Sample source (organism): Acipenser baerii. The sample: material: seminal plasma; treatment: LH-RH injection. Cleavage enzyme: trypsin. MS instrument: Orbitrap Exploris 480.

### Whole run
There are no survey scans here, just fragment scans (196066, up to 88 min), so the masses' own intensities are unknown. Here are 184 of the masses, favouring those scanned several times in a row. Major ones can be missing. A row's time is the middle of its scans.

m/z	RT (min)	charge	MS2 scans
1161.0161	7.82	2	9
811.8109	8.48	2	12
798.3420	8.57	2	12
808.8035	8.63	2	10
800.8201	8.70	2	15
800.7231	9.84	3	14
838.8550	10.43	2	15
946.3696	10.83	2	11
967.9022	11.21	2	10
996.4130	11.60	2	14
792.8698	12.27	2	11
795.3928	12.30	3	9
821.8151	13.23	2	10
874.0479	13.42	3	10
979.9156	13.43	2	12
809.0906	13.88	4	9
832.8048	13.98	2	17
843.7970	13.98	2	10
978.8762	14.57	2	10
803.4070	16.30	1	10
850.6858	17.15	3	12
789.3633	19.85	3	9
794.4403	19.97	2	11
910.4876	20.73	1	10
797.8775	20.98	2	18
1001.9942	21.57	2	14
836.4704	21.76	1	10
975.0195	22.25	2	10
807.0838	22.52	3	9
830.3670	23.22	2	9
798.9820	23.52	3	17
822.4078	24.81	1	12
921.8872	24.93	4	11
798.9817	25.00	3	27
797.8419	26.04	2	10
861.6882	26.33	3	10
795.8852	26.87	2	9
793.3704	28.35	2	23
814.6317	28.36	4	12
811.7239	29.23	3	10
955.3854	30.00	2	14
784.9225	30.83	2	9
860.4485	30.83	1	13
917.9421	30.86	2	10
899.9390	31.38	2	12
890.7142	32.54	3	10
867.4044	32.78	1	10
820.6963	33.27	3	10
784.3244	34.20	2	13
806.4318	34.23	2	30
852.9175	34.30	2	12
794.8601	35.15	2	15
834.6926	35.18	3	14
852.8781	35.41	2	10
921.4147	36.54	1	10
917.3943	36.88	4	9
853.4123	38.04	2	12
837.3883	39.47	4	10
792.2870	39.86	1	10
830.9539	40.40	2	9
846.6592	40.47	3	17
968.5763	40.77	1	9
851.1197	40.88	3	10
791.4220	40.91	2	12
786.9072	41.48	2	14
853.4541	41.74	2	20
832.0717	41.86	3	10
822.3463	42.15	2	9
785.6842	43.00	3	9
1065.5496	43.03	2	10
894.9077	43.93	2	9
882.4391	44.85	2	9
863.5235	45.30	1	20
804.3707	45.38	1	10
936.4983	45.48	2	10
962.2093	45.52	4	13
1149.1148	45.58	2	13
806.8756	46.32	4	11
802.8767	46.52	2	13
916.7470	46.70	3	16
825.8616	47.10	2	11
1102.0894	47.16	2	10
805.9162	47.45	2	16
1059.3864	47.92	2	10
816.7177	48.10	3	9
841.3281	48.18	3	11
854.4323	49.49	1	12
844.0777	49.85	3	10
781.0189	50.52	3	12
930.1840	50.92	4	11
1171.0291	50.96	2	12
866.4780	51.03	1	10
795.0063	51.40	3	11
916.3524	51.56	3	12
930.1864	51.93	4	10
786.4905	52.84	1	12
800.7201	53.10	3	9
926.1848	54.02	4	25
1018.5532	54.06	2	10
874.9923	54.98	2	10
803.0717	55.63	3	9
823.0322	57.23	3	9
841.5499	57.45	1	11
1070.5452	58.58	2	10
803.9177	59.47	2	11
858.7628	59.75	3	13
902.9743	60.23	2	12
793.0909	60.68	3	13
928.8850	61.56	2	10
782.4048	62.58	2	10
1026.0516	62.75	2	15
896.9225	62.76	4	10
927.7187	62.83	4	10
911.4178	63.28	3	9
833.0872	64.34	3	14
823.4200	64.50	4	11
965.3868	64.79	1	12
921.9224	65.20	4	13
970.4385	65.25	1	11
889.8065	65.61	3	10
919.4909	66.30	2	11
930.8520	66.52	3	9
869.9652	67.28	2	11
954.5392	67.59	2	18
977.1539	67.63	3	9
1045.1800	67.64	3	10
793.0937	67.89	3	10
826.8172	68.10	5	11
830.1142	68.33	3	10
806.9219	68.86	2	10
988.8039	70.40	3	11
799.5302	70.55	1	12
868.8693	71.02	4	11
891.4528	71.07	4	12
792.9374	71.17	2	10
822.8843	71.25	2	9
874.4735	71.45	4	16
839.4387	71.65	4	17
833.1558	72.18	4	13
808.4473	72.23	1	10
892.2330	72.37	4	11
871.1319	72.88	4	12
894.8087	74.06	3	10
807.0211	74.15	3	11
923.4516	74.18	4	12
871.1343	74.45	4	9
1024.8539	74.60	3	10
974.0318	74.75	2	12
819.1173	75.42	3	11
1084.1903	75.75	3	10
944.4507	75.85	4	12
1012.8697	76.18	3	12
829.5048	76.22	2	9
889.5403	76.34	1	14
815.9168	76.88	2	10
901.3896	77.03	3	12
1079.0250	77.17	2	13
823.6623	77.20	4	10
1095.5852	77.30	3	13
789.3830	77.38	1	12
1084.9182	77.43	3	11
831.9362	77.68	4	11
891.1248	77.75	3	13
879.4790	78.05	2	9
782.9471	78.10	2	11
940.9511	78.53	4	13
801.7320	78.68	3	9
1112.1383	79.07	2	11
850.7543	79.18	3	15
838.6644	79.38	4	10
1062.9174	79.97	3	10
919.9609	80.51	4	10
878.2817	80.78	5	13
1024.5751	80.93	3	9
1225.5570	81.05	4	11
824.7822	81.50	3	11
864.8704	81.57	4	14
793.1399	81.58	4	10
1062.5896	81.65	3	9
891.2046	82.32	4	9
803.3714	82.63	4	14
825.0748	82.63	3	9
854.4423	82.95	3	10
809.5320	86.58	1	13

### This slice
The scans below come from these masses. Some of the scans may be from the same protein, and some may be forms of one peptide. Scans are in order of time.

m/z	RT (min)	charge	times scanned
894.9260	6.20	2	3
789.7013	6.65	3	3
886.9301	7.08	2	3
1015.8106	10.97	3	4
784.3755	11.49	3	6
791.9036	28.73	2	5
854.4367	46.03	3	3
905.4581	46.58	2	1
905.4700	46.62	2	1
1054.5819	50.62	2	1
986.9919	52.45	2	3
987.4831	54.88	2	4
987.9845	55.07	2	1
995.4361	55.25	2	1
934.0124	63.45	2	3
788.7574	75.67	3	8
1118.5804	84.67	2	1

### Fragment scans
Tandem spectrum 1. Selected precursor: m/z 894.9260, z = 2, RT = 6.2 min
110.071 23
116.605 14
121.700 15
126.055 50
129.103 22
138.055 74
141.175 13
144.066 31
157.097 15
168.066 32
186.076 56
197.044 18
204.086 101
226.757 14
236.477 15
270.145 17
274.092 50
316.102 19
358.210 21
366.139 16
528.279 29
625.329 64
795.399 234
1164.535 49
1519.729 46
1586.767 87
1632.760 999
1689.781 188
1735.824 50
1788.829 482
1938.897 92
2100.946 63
Likeliest peptide: VGP(+15.99)P(+15.99)GPSGNAGAP(+15.99)GPP(+15.99)GPGGK
Match confidence: 35%
Ions assigned:
m/z 358.210: y4
m/z 528.279: y6
m/z 625.329: y7
m/z 795.399: y9
m/z 1519.729: y18
m/z 1632.760: y19
m/z 1689.781: y20
m/z 157.097: b2
m/z 270.145: b3
m/z 1164.535: b14
m/z 129.103: a2

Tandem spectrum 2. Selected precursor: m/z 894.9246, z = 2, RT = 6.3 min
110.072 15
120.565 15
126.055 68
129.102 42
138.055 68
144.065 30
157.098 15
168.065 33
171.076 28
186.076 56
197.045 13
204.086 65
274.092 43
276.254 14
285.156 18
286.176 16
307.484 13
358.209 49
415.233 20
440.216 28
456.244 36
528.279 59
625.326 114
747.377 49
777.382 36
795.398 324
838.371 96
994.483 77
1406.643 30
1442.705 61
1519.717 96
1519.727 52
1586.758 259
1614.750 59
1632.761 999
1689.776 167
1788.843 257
Likeliest peptide: VGP(+15.99)P(+15.99)GPSGNAGAP(+15.99)GPP(+15.99)GPGGK
Match confidence: 75%
Ions assigned:
m/z 358.209: y4
m/z 415.233: y5
m/z 528.279: y6
m/z 625.326: y7
m/z 795.398: y9
m/z 994.483: y12
m/z 1406.643: y17
m/z 1519.717: y18
m/z 1632.761: y19
m/z 1689.776: y20
m/z 157.098: b2
m/z 440.216: b5
m/z 1614.750: y19-H2O
m/z 129.102: a2
m/z 1788.843: precursor
m/z 171.076: int(GP(+15.99))

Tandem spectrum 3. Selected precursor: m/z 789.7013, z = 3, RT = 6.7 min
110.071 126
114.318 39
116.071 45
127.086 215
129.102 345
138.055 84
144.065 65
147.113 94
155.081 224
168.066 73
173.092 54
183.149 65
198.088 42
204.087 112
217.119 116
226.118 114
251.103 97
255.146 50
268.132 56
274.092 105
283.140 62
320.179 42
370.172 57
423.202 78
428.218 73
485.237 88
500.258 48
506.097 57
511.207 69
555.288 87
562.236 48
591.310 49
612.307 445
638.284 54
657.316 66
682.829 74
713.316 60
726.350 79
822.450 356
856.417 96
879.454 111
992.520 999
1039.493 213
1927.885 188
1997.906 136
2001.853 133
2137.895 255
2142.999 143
Likeliest peptide: GPAGSAGSAGKDGASGM(+15.99)P(+15.99)GPIGP(+15.99)P(+15.99)GPR
Match confidence: 30%
Other contenders: GPAGSAGSAGKDGASGM(+15.99)P(+15.99)GPIGPP(+15.99)GP(+15.99)R (10%)
Ions assigned under the best match:
m/z 555.288: y5
m/z 612.307: y6
m/z 822.450: y8
m/z 879.454: y9
m/z 992.520: y10
m/z 856.417: y18++
m/z 1997.906: y22
m/z 155.081: b2
m/z 226.118: b3
m/z 283.140: b4
m/z 370.172: b5
m/z 713.316: b10
m/z 255.146: y2-NH3
m/z 423.202: b6-H2O
m/z 638.284: b9-H2O
m/z 127.086: a2

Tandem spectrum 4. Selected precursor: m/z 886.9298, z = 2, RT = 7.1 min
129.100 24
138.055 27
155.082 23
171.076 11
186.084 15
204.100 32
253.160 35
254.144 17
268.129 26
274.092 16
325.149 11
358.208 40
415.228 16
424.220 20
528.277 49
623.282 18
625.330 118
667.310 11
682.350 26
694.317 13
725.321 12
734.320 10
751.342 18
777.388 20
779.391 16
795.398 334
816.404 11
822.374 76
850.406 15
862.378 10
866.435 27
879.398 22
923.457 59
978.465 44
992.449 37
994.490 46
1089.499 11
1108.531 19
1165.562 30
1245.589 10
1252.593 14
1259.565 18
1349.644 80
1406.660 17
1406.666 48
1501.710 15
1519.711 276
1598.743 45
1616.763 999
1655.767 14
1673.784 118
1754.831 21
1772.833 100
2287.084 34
Likeliest peptide: VGPP(+15.99)GPSGNAGAP(+15.99)GPP(+15.99)GPGGK
Match confidence: 90%
Ions assigned:
m/z 358.208: y4
m/z 415.228: y5
m/z 528.277: y6
m/z 625.330: y7
m/z 682.350: y8
m/z 795.398: y9
m/z 866.435: y10
m/z 923.457: y11
m/z 994.490: y12
m/z 1108.531: y13
m/z 1165.562: y14
m/z 1252.593: y15
m/z 1349.644: y16
m/z 1406.666: y17
m/z 1519.711: y18
m/z 1616.763: y19
m/z 1673.784: y20
m/z 424.220: b5
m/z 850.406: b10
m/z 978.465: b12
m/z 1245.589: b15
m/z 1501.710: y18-H2O
m/z 1598.743: y19-H2O
m/z 1655.767: y20-H2O
m/z 155.082: int(GP)
m/z 171.076: int(P(+15.99)G)
m/z 268.129: int(GPP(+15.99))
m/z 325.149: int(GPP(+15.99)G)

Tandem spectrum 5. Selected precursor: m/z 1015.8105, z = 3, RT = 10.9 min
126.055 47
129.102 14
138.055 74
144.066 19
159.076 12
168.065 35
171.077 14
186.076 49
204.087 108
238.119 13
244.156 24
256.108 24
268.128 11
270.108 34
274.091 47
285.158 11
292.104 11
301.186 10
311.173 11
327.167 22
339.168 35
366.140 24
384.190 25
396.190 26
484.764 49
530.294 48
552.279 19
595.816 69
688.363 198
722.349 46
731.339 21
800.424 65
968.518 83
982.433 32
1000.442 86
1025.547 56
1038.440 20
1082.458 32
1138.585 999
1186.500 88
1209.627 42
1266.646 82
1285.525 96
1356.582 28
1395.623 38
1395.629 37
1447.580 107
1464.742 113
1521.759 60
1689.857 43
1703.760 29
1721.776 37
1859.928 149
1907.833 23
Likeliest peptide: GEP(+15.99)GDSGAKGDAGAP(+15.99)GPAGPTGAP(+15.99)GPAGNVGATGPK
Match confidence: 30%
Ions assigned:
m/z 301.186: y3
m/z 530.294: y6
m/z 800.424: y9
m/z 968.518: y11
m/z 484.764: y11++
m/z 1025.547: y12
m/z 1138.585: y13
m/z 1209.627: y14
m/z 1266.646: y15
m/z 1464.742: y17
m/z 1521.759: y18
m/z 1689.857: y20
m/z 1859.928: y22
m/z 1186.500: b14
m/z 1356.582: b16
m/z 1907.833: b23
m/z 129.102: y1-H2O
m/z 159.076: a2
m/z 171.077: int(P(+15.99)G)
m/z 268.128: int(P(+15.99)GP)
m/z 327.167: int(AGPT)
m/z 339.168: int(AP(+15.99)GP)
m/z 396.190: int(P(+15.99)GPAG)

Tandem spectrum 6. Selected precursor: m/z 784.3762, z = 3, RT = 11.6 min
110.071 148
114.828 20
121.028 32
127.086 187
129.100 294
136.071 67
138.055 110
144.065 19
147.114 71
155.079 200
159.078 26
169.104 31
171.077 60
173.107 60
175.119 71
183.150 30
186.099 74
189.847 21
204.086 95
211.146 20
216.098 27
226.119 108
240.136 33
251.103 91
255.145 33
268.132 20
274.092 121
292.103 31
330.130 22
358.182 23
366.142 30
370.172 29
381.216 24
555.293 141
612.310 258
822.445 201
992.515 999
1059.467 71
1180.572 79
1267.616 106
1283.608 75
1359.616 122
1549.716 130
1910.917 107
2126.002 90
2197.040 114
Likeliest peptide: GPAGSAGSAGKDGASGMP(+15.99)GPIGP(+15.99)P(+15.99)GPR
Match confidence: 30%
Other contenders: GPAGSAGSAGKDGASGMP(+15.99)GPIGPP(+15.99)GP(+15.99)R (10%)
Ions assigned under the best match:
m/z 175.119: y1
m/z 555.293: y5
m/z 612.310: y6
m/z 822.445: y8
m/z 992.515: y10
m/z 1180.572: y12
m/z 1267.616: y13
m/z 1910.917: y21
m/z 2126.002: y24
m/z 2197.040: y25
m/z 155.079: b2
m/z 226.119: b3
m/z 370.172: b5
m/z 1359.616: b17
m/z 255.145: y2-NH3
m/z 127.086: a2
m/z 159.078: int(SA)
m/z 171.077: int(P(+15.99)G)
m/z 183.150: int(PI-CO)
m/z 211.146: int(PI)
m/z 216.098: int(AGS)
m/z 268.132: int(P(+15.99)GP)
m/z 381.216: int(P(+15.99)GPI)

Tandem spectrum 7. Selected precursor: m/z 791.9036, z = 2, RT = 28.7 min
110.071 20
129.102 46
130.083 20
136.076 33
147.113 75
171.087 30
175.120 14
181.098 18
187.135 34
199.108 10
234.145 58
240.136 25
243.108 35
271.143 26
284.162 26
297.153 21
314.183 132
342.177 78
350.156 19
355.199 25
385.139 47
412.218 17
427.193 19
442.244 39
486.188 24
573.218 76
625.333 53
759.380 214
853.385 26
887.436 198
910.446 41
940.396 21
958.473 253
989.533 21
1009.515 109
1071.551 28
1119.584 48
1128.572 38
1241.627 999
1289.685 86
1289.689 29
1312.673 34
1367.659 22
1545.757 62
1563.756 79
Likeliest peptide: GGVGAP(+15.99)GIAGAP(+15.99)GFP(+15.99)GPR
Match confidence: 70%
Ions assigned:
m/z 175.120: y1
m/z 442.244: y4
m/z 759.380: y7
m/z 887.436: y9
m/z 958.473: y10
m/z 1071.551: y11
m/z 1128.572: y12
m/z 1241.627: y13
m/z 1312.673: y14
m/z 271.143: b4
m/z 342.177: b5
m/z 625.333: b8
m/z 314.183: a5
m/z 284.162: int(P(+15.99)GI)
m/z 355.199: int(AP(+15.99)GI)
m/z 412.218: int(P(+15.99)GIAG)

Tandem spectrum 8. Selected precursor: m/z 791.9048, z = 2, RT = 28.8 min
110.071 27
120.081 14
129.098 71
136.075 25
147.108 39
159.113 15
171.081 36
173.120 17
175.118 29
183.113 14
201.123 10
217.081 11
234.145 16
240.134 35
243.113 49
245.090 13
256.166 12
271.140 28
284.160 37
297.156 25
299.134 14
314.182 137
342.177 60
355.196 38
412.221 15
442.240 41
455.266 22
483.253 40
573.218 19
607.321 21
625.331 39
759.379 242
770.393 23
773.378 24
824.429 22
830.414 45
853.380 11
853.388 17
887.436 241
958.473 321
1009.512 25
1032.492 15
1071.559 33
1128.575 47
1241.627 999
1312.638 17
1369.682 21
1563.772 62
Likeliest peptide: GGVGAP(+15.99)GIAGAP(+15.99)GFP(+15.99)GPR
Match confidence: 70%
Ions assigned:
m/z 175.118: y1
m/z 442.240: y4
m/z 759.379: y7
m/z 830.414: y8
m/z 887.436: y9
m/z 958.473: y10
m/z 1071.559: y11
m/z 1128.575: y12
m/z 1241.627: y13
m/z 1369.682: y15
m/z 271.140: b4
m/z 342.177: b5
m/z 625.331: b8
m/z 824.429: b11
m/z 607.321: b8-H2O
m/z 314.182: a5
m/z 284.160: int(P(+15.99)GI)
m/z 299.134: int(GAP(+15.99)G)
m/z 355.196: int(AP(+15.99)GI)
m/z 412.221: int(P(+15.99)GIAG)
m/z 483.253: int(P(+15.99)GIAGA)
m/z 120.081: F immonium

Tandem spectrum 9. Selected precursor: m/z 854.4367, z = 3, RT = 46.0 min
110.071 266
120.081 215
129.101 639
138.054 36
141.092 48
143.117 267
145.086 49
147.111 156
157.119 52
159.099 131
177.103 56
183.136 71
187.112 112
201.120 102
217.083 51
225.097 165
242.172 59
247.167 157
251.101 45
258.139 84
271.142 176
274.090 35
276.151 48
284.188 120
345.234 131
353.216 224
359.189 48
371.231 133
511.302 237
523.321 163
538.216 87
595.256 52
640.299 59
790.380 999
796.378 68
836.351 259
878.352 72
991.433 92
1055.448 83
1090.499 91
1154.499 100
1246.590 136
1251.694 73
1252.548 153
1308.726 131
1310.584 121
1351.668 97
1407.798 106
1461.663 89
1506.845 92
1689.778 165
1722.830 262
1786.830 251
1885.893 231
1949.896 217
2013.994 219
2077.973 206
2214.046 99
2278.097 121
Likeliest peptide: GILSLKYPLEHGIVTCWEDMEK
Match confidence: 80%
Ions assigned:
m/z 147.111: y1
m/z 276.151: y2
m/z 1310.584: y11
m/z 1689.778: y14
m/z 1786.830: y15
m/z 1949.896: y16
m/z 2077.973: y17
m/z 2278.097: y19
m/z 371.231: b4
m/z 1251.694: b11
m/z 1308.726: b12
m/z 353.216: b4-H2O
m/z 143.117: a2
m/z 110.071: H immonium

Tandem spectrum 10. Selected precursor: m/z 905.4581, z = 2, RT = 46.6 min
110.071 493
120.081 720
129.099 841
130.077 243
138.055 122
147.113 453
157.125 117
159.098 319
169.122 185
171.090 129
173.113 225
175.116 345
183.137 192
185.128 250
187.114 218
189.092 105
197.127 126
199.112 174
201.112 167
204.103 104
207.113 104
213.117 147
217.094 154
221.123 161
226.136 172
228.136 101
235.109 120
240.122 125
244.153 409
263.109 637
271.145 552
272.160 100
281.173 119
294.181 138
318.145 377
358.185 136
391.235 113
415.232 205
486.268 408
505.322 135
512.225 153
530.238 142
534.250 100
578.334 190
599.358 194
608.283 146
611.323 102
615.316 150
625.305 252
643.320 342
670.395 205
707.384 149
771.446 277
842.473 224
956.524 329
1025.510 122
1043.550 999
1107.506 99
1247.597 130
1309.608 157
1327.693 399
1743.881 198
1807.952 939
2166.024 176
Likeliest peptide: FSTFGNLSNATAIAGNPK
Match confidence: 99%
Ions assigned:
m/z 147.113: y1
m/z 415.232: y4
m/z 486.268: y5
m/z 599.358: y6
m/z 670.395: y7
m/z 771.446: y8
m/z 842.473: y9
m/z 956.524: y10
m/z 1043.550: y11
m/z 1327.693: y14
m/z 235.109: b2
m/z 217.094: b2-H2O
m/z 318.145: b3-H2O
m/z 207.113: a2
m/z 120.081: F immonium

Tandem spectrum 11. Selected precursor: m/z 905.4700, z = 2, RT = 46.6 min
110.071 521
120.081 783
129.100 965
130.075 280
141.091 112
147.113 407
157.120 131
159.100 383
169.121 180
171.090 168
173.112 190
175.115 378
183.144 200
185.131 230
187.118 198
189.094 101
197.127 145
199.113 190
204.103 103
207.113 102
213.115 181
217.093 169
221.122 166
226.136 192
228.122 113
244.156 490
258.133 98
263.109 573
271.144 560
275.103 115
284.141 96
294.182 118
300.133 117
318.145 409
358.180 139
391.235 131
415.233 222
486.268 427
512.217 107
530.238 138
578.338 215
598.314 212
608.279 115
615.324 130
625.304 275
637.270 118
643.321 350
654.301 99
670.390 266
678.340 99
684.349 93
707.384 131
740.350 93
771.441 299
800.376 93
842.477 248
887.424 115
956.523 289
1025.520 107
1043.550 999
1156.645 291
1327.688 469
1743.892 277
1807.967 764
The same precursor as scan 10 and at about the same time. Recurring here: scan 10's y4, y5, y7, y8, y9, y10, y11 and y14.
Likeliest peptide: FSTFGNLSNATAIAGNPK
Match confidence: 90%
Ions assigned:
m/z 147.113: y1
m/z 415.233: y4
m/z 486.268: y5
m/z 670.390: y7
m/z 771.441: y8
m/z 842.477: y9
m/z 956.523: y10
m/z 1043.550: y11
m/z 1156.645: y12
m/z 1327.688: y14
m/z 318.145: b3-H2O
m/z 637.270: b6-NH3
m/z 207.113: a2
m/z 120.081: F immonium

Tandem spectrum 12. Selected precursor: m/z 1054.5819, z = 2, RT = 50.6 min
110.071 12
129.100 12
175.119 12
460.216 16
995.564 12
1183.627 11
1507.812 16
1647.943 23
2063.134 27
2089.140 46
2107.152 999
Likeliest peptide: SSERPVLLTEAPLNPLTNR isolated at M+1
Match confidence: 90%
Ions assigned:
m/z 175.119: y1
m/z 995.564: y9
m/z 1647.943: y15
m/z 460.216: b4
m/z 1183.627: b11
m/z 1507.812: b14
m/z 2107.152: precursor

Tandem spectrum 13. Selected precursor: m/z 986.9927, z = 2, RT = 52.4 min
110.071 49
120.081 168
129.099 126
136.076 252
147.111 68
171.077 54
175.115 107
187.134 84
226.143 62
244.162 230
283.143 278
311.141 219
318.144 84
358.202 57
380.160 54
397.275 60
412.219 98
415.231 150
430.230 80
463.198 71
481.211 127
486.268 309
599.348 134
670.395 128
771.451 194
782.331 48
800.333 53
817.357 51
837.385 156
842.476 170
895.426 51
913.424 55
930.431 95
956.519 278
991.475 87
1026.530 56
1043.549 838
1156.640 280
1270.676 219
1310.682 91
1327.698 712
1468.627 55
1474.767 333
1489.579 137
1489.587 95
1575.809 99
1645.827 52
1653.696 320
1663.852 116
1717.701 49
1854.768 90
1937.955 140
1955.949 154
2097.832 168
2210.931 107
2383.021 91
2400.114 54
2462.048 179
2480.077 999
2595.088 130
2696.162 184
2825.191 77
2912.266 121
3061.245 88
Relative to scan 11, this peptide measures about 163.05 Da heavier. Shared peaks include scan 11's y5, y7, y8, y9, y10, y11, y12 and y14.
Likeliest peptide: YFSTFGNLSNATAIAGNPK
Match confidence: 99%
Ions assigned:
m/z 147.111: y1
m/z 244.162: y2
m/z 358.202: y3
m/z 415.231: y4
m/z 486.268: y5
m/z 599.348: y6
m/z 670.395: y7
m/z 771.451: y8
m/z 842.476: y9
m/z 956.519: y10
m/z 1043.549: y11
m/z 1156.640: y12
m/z 1270.676: y13
m/z 1327.698: y14
m/z 1474.767: y15
m/z 1575.809: y16
m/z 311.141: b2
m/z 817.357: b7
m/z 930.431: b8
m/z 1026.530: y11-NH3
m/z 1310.682: y14-NH3
m/z 1645.827: y17-NH3
m/z 380.160: b3-H2O
m/z 481.211: b4-H2O
m/z 800.333: b7-NH3
m/z 913.424: b8-NH3
m/z 283.143: a2
m/z 120.081: F immonium
m/z 136.076: Y immonium

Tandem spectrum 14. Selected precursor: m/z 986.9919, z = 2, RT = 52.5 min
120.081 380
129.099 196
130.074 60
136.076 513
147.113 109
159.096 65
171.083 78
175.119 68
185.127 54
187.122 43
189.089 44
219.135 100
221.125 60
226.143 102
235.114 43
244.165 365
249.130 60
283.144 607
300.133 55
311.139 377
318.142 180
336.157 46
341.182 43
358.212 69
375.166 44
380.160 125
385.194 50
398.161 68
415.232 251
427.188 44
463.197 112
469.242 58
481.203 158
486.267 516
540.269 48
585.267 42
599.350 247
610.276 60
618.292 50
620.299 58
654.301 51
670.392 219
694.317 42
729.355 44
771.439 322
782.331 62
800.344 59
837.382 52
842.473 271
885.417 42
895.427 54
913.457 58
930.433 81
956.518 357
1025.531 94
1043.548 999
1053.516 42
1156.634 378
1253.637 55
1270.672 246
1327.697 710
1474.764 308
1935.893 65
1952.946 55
Same precursor as scan 13 and at about the same time. Shared peaks include that scan's y8, y9, y10, y11, y12, y13, y14 and y15.
Likeliest peptide: YFSTFGNLSNATAIAGNPK
Match confidence: 99%
Ions assigned:
m/z 147.113: y1
m/z 244.165: y2
m/z 358.212: y3
m/z 415.232: y4
m/z 486.267: y5
m/z 599.350: y6
m/z 670.392: y7
m/z 771.439: y8
m/z 842.473: y9
m/z 956.518: y10
m/z 1043.548: y11
m/z 1156.634: y12
m/z 1270.672: y13
m/z 1327.697: y14
m/z 1474.764: y15
m/z 311.139: b2
m/z 930.433: b8
m/z 341.182: y3-NH3
m/z 469.242: y5-NH3
m/z 1025.531: y11-H2O
m/z 1253.637: y13-NH3
m/z 380.160: b3-H2O
m/z 481.203: b4-H2O
m/z 283.144: a2
m/z 185.127: int(AI)
m/z 318.142: int(FST-H2O)
m/z 336.157: int(FST)
m/z 120.081: F immonium
m/z 136.076: Y immonium

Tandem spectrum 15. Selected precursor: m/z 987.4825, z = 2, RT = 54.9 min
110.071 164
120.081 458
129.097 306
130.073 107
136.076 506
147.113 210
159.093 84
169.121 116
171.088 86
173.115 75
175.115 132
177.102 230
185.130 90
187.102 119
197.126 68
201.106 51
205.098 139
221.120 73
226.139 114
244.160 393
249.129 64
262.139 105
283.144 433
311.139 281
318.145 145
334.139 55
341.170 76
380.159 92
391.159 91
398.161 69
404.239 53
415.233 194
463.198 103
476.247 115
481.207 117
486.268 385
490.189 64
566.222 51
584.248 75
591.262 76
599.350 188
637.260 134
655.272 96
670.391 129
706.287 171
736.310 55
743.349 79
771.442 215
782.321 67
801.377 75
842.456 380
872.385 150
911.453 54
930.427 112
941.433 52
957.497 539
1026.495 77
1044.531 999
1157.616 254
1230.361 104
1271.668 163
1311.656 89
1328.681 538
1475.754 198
Against scan 13, this peptide measures about 0.98 Da heavier. Shared peaks include scan 13's b2, b8, y1, y4, y5, y6, y7 and y8. Shifted by that mass: that scan's y10 to 957.497, y11 to 1044.531, y12 to 1157.616, y13 to 1271.668, y14 to 1328.681.
Likeliest peptide: YFSTFGNLSN(+0.98)ATAIAGNPK
Match confidence: 95%
Ions assigned:
m/z 147.113: y1
m/z 415.233: y4
m/z 486.268: y5
m/z 599.350: y6
m/z 670.391: y7
m/z 771.442: y8
m/z 957.497: y10
m/z 1044.531: y11
m/z 1157.616: y12
m/z 1271.668: y13
m/z 1328.681: y14
m/z 1475.754: y15
m/z 311.139: b2
m/z 930.427: b8
m/z 1311.656: y14-NH3
m/z 380.159: b3-H2O
m/z 481.207: b4-H2O
m/z 283.144: a2
m/z 177.102: int(FG-CO)
m/z 185.130: int(AI)
m/z 205.098: int(FG)
m/z 120.081: F immonium
m/z 136.076: Y immonium

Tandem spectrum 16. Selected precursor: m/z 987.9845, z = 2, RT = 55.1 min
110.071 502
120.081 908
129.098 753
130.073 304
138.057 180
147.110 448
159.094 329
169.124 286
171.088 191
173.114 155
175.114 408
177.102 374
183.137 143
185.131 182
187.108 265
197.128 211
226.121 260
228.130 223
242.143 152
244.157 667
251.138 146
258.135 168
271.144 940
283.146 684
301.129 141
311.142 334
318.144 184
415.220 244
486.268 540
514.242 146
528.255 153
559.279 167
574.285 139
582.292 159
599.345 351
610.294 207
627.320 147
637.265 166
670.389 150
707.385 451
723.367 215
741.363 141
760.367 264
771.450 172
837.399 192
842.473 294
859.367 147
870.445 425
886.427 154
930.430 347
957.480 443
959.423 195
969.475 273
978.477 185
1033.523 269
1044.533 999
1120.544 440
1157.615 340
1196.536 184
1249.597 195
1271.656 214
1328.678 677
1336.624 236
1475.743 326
Likeliest peptide: YFSTFGNLSN(+0.98)ATAIAGNPK isolated at M+1
Match confidence: 90%
Ions assigned:
m/z 147.110: y1
m/z 486.268: y5
m/z 599.345: y6
m/z 670.389: y7
m/z 842.473: y9
m/z 1044.533: y11
m/z 1157.615: y12
m/z 1271.656: y13
m/z 1328.678: y14
m/z 1475.743: y15
m/z 311.142: b2
m/z 930.430: b8
m/z 627.320: y13-H2O++
m/z 283.146: a2
m/z 978.477: precursor-H2O++
m/z 120.081: F immonium

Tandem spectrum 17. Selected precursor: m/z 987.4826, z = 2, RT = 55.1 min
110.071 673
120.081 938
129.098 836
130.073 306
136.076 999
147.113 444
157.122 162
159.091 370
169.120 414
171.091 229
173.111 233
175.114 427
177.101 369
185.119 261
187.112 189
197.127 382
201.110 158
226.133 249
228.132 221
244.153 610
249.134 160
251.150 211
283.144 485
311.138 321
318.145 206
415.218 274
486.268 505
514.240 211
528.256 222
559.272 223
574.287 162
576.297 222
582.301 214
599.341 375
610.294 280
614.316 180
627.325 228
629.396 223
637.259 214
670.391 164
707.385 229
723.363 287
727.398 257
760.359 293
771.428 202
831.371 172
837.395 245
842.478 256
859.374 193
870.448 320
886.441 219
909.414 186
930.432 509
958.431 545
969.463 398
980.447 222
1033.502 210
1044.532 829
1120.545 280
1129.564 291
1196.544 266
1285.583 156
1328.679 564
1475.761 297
The same precursor as scan 15 and at about the same time. Shared peaks include that scan's y1, y5, y6, y7, y8, y11, y14 and y15.
Likeliest peptide: YFSTFGNLSN(+0.98)ATAIAGNPK
Match confidence: 95%
Ions assigned:
m/z 147.113: y1
m/z 486.268: y5
m/z 599.341: y6
m/z 670.391: y7
m/z 771.428: y8
m/z 842.478: y9
m/z 1044.532: y11
m/z 1328.679: y14
m/z 1475.761: y15
m/z 311.138: b2
m/z 930.432: b8
m/z 627.325: y13-H2O++
m/z 283.144: a2
m/z 120.081: F immonium
m/z 136.076: Y immonium

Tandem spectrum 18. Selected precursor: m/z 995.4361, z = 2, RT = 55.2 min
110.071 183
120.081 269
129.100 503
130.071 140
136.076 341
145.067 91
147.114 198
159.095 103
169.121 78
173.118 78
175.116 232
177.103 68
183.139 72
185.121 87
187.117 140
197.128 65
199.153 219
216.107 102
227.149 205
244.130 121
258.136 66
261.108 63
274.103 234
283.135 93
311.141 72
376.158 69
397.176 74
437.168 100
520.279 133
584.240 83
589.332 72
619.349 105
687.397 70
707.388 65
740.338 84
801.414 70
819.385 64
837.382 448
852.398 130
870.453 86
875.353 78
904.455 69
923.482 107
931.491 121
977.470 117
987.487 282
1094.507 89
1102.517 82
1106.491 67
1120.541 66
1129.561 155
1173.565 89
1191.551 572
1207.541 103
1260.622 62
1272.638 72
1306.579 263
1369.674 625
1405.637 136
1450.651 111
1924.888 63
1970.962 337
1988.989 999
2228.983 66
Likeliest peptide: SGEYFVDPNQGC(+45.99)TLDAVK isolated at M+1
Match confidence: 90%
Ions assigned:
m/z 147.114: y1
m/z 852.398: y8
m/z 1094.507: y10
m/z 1191.551: y11
m/z 1306.579: y12
m/z 1405.637: y13
m/z 274.103: b3
m/z 437.168: b4
m/z 584.240: b5
m/z 120.081: F immonium
m/z 136.076: Y immonium

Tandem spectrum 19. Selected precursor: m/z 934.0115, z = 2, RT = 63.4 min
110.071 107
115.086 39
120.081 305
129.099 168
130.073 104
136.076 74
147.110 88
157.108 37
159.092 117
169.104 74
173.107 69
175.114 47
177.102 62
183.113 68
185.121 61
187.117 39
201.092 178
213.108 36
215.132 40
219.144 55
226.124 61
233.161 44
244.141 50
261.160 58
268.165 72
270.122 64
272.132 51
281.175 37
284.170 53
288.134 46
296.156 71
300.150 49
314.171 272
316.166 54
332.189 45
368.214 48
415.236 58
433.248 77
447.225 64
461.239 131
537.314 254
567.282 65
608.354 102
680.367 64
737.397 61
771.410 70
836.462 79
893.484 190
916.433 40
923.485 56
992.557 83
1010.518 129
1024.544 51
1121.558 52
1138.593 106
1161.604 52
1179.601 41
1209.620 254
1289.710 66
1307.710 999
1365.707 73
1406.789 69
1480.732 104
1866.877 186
Likeliest peptide: EALFVPAFVGVEAPGVHK
Match confidence: 99%
Ions assigned:
m/z 147.110: y1
m/z 284.170: y2
m/z 537.314: y5
m/z 608.354: y6
m/z 737.397: y7
m/z 836.462: y8
m/z 893.484: y9
m/z 992.557: y10
m/z 1307.710: y13
m/z 1406.789: y14
m/z 314.171: b3
m/z 461.239: b4
m/z 1289.710: y13-H2O
m/z 296.156: b3-H2O
m/z 261.160: int(LF)
m/z 268.165: int(VPA)
m/z 316.166: int(PAF)
m/z 415.236: int(FVPA)
m/z 110.071: H immonium
m/z 120.081: F immonium

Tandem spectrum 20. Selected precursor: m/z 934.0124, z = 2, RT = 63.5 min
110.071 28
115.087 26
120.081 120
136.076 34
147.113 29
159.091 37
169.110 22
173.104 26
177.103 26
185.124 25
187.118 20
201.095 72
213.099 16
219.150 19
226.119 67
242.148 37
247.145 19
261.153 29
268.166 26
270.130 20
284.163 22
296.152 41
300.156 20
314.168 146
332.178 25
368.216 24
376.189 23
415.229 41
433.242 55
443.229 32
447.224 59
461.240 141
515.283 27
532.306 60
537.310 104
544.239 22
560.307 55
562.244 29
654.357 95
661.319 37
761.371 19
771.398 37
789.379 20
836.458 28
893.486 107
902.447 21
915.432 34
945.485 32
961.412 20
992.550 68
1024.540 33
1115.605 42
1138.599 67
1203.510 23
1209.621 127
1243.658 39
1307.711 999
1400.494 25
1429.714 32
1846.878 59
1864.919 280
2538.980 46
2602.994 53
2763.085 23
Same precursor as scan 19 and at about the same time. Recurring here: that scan's b3, b4, y1, y5, y8, y9, y10 and y13.
Likeliest peptide: EALFVPAFVGVEAPGVHK
Match confidence: 90%
Ions assigned:
m/z 147.113: y1
m/z 537.310: y5
m/z 836.458: y8
m/z 893.486: y9
m/z 992.550: y10
m/z 1307.711: y13
m/z 654.357: y13++
m/z 314.168: b3
m/z 461.240: b4
m/z 560.307: b5
m/z 443.229: b4-H2O
m/z 433.242: a4
m/z 219.150: int(FV-CO)
m/z 226.119: int(APG)
m/z 247.145: int(FV)
m/z 268.166: int(VPA)
m/z 300.156: int(VEA)
m/z 110.071: H immonium
m/z 120.081: F immonium

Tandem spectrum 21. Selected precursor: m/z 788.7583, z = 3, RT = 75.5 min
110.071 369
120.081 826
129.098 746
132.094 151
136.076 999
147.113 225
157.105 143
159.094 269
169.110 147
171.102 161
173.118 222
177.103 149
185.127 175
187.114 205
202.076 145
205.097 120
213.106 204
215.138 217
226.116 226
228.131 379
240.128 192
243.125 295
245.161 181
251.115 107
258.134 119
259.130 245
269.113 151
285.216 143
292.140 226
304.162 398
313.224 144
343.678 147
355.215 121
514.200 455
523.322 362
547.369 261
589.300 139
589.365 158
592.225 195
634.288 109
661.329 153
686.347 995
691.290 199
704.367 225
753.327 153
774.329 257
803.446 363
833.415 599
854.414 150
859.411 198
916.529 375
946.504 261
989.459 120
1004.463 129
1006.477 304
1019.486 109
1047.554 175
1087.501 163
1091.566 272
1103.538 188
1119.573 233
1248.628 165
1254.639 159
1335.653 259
Likeliest peptide: KNLYANVLISGGSTLFPGLDER
Match confidence: 99%
Ions assigned:
m/z 304.162: y2
m/z 589.300: y5
m/z 686.347: y6
m/z 343.678: y6++
m/z 833.415: y7
m/z 946.504: y8
m/z 1047.554: y9
m/z 1248.628: y12
m/z 1335.653: y13
m/z 704.367: b6
m/z 803.446: b7
m/z 916.529: b8
m/z 226.116: b2-NH3
m/z 120.081: F immonium
m/z 136.076: Y immonium

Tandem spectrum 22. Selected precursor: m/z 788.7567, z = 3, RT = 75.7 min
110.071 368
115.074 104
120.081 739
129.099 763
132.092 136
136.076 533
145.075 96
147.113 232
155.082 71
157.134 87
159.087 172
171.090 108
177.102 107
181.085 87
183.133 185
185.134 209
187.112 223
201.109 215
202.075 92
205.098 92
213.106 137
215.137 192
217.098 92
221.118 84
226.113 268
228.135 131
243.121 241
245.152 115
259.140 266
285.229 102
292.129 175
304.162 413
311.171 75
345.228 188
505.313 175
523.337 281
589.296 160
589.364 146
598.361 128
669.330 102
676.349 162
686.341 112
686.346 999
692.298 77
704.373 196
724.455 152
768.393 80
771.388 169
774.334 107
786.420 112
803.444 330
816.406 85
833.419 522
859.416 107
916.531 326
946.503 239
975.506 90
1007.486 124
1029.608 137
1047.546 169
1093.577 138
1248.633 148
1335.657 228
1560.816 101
The same precursor as scan 21 and at about the same time. Shared peaks include scan 21's y2, y5, y6, y7, y8, y9, y12 and y13.
Likeliest peptide: KNLYANVLISGGSTLFPGLDER
Match confidence: 99%
Ions assigned:
m/z 304.162: y2
m/z 589.296: y5
m/z 686.346: y6
m/z 833.419: y7
m/z 946.503: y8
m/z 1047.546: y9
m/z 1248.633: y12
m/z 1335.657: y13
m/z 704.373: b6
m/z 803.444: b7
m/z 916.531: b8
m/z 1029.608: b9
m/z 669.330: y6-NH3
m/z 786.420: b7-NH3
m/z 155.082: int(PG)
m/z 215.137: int(TL)
m/z 228.135: int(NL)
m/z 120.081: F immonium
m/z 136.076: Y immonium

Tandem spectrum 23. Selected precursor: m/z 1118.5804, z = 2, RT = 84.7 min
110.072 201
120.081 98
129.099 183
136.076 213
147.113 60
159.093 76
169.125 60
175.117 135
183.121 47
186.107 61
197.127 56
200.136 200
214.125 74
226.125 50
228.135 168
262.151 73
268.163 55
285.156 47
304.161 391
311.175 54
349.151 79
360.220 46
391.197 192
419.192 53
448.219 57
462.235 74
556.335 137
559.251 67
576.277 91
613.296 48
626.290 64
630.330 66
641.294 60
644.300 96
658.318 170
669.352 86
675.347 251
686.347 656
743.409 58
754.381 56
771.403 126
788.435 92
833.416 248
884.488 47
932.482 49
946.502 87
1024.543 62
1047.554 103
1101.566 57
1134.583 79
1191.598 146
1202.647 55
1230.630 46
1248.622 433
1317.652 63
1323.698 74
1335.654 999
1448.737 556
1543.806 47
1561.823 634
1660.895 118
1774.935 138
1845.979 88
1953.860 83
Against scan 22, this peptide measures about 128.10 Da lighter. The peaks in common include that scan's y2, y6, y7, y8, y9, y12 and y13. Shifted by that mass: scan 22's b6 to 576.277 (b5 here), b7 to 675.347 (b6 here), b8 to 788.435 (b7 here).
Likeliest peptide: NLYANVLISGGSTLFPGLDER
Match confidence: 99%
Ions assigned:
m/z 175.117: y1
m/z 304.161: y2
m/z 419.192: y3
m/z 686.347: y6
m/z 833.416: y7
m/z 946.502: y8
m/z 1047.554: y9
m/z 1134.583: y10
m/z 1191.598: y11
m/z 1248.622: y12
m/z 1335.654: y13
m/z 1448.737: y14
m/z 1561.823: y15
m/z 1660.895: y16
m/z 1774.935: y17
m/z 1845.979: y18
m/z 228.135: b2
m/z 391.197: b3
m/z 462.235: b4
m/z 576.277: b5
m/z 675.347: b6
m/z 788.435: b7
m/z 1317.652: y13-H2O
m/z 1543.806: y15-H2O
m/z 559.251: b5-NH3
m/z 658.318: b6-NH3
m/z 771.403: b7-NH3
m/z 884.488: b8-NH3
m/z 200.136: a2
m/z 268.163: int(PGL)
m/z 285.156: int(ANV)
m/z 349.151: int(YAN)
m/z 448.219: int(YANV)
m/z 120.081: F immonium
m/z 136.076: Y immonium

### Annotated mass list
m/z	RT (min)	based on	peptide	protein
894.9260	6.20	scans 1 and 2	VGP(+15.99)P(+15.99)GPSGNAGAP(+15.99)GPP(+15.99)GPGGK (uncertain)	Collagen alpha-1(I) chain (A0A444TZY1), if the peptide is right
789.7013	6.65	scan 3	GPAGSAGSAGKDGASGM(+15.99)P(+15.99)GPIGP(+15.99)P(+15.99)GPR (only a guess)	a variant or close relative of Collagen alpha-1(I) chain (A0A444TZY1), if the peptide is right
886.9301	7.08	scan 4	VGPP(+15.99)GPSGNAGAP(+15.99)GPP(+15.99)GPGGK	Collagen alpha-1(I) chain (A0A444TZY1)
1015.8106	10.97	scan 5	GEP(+15.99)GDSGAKGDAGAP(+15.99)GPAGPTGAP(+15.99)GPAGNVGATGPK (only a guess)	Collagen alpha-1(I) chain (A0A444TZY1), if the peptide is right
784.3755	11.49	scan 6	GPAGSAGSAGKDGASGMP(+15.99)GPIGP(+15.99)P(+15.99)GPR (only a guess)	a variant or close relative of Collagen alpha-1(I) chain (A0A444TZY1), if the peptide is right
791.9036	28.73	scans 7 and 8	GGVGAP(+15.99)GIAGAP(+15.99)GFP(+15.99)GPR (uncertain)	Collagen alpha-1(I) chain (A0A444TZY1), if the peptide is right
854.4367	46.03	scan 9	GILSLKYPLEHGIVTCWEDMEK (uncertain)	Actin, cytoplasmic (A0A444TZL5), if the peptide is right
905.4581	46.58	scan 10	FSTFGNLSNATAIAGNPK	HBB (or a close relative)
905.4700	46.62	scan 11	FSTFGNLSNATAIAGNPK	HBB (or a close relative)
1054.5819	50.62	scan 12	SSERPVLLTEAPLNPLTNR isolated at M+1	Actin, cytoplasmic (A0A444TZL5)
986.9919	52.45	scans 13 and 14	YFSTFGNLSNATAIAGNPK	HBB (or a close relative)
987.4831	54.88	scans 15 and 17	YFSTFGNLSN(+0.98)ATAIAGNPK	HBB (or a close relative)
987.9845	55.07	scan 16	YFSTFGNLSN(+0.98)ATAIAGNPK isolated at M+1	HBB (or a close relative)
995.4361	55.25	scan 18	SGEYFVDPNQGC(+45.99)TLDAVK isolated at M+1	Collagen alpha-1(I) chain (A0A444TZY1)
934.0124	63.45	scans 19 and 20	EALFVPAFVGVEAPGVHK	Actin, cytoplasmic (A0A444TZL5)
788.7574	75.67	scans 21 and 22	KNLYANVLISGGSTLFPGLDER	Actin, cytoplasmic (A0A444TZL5)
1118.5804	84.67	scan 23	NLYANVLISGGSTLFPGLDER	Actin, cytoplasmic (A0A444TZL5)

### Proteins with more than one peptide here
- Scans 4 and 18: 2 peptides of Collagen alpha-1(I) chain (EOD39_9759, A0A444TZY1, Acipenser ruthenus). These scans cover residues 565-585 and 953-970 of its 1146 residues. Scans 1, 2, 3, 5, 6, 7 and 8 may belong here too.
- Scans 10, 11, 13, 14, 15, 16 and 17: 2 peptides of Hemoglobin subunit rho-like (HBB, A0AAD8D413, Acipenser oxyrinchus). These scans cover residues 42-60 of its 147 residues.
- Scans 12, 19, 20, 21, 22 and 23: 4 peptides of Actin, cytoplasmic (EOD39_9834, A0A444TZL5, Acipenser ruthenus). These scans cover residues 55-73, 214-231 and 246-267 of its 330 residues. Scan 9 may belong here too.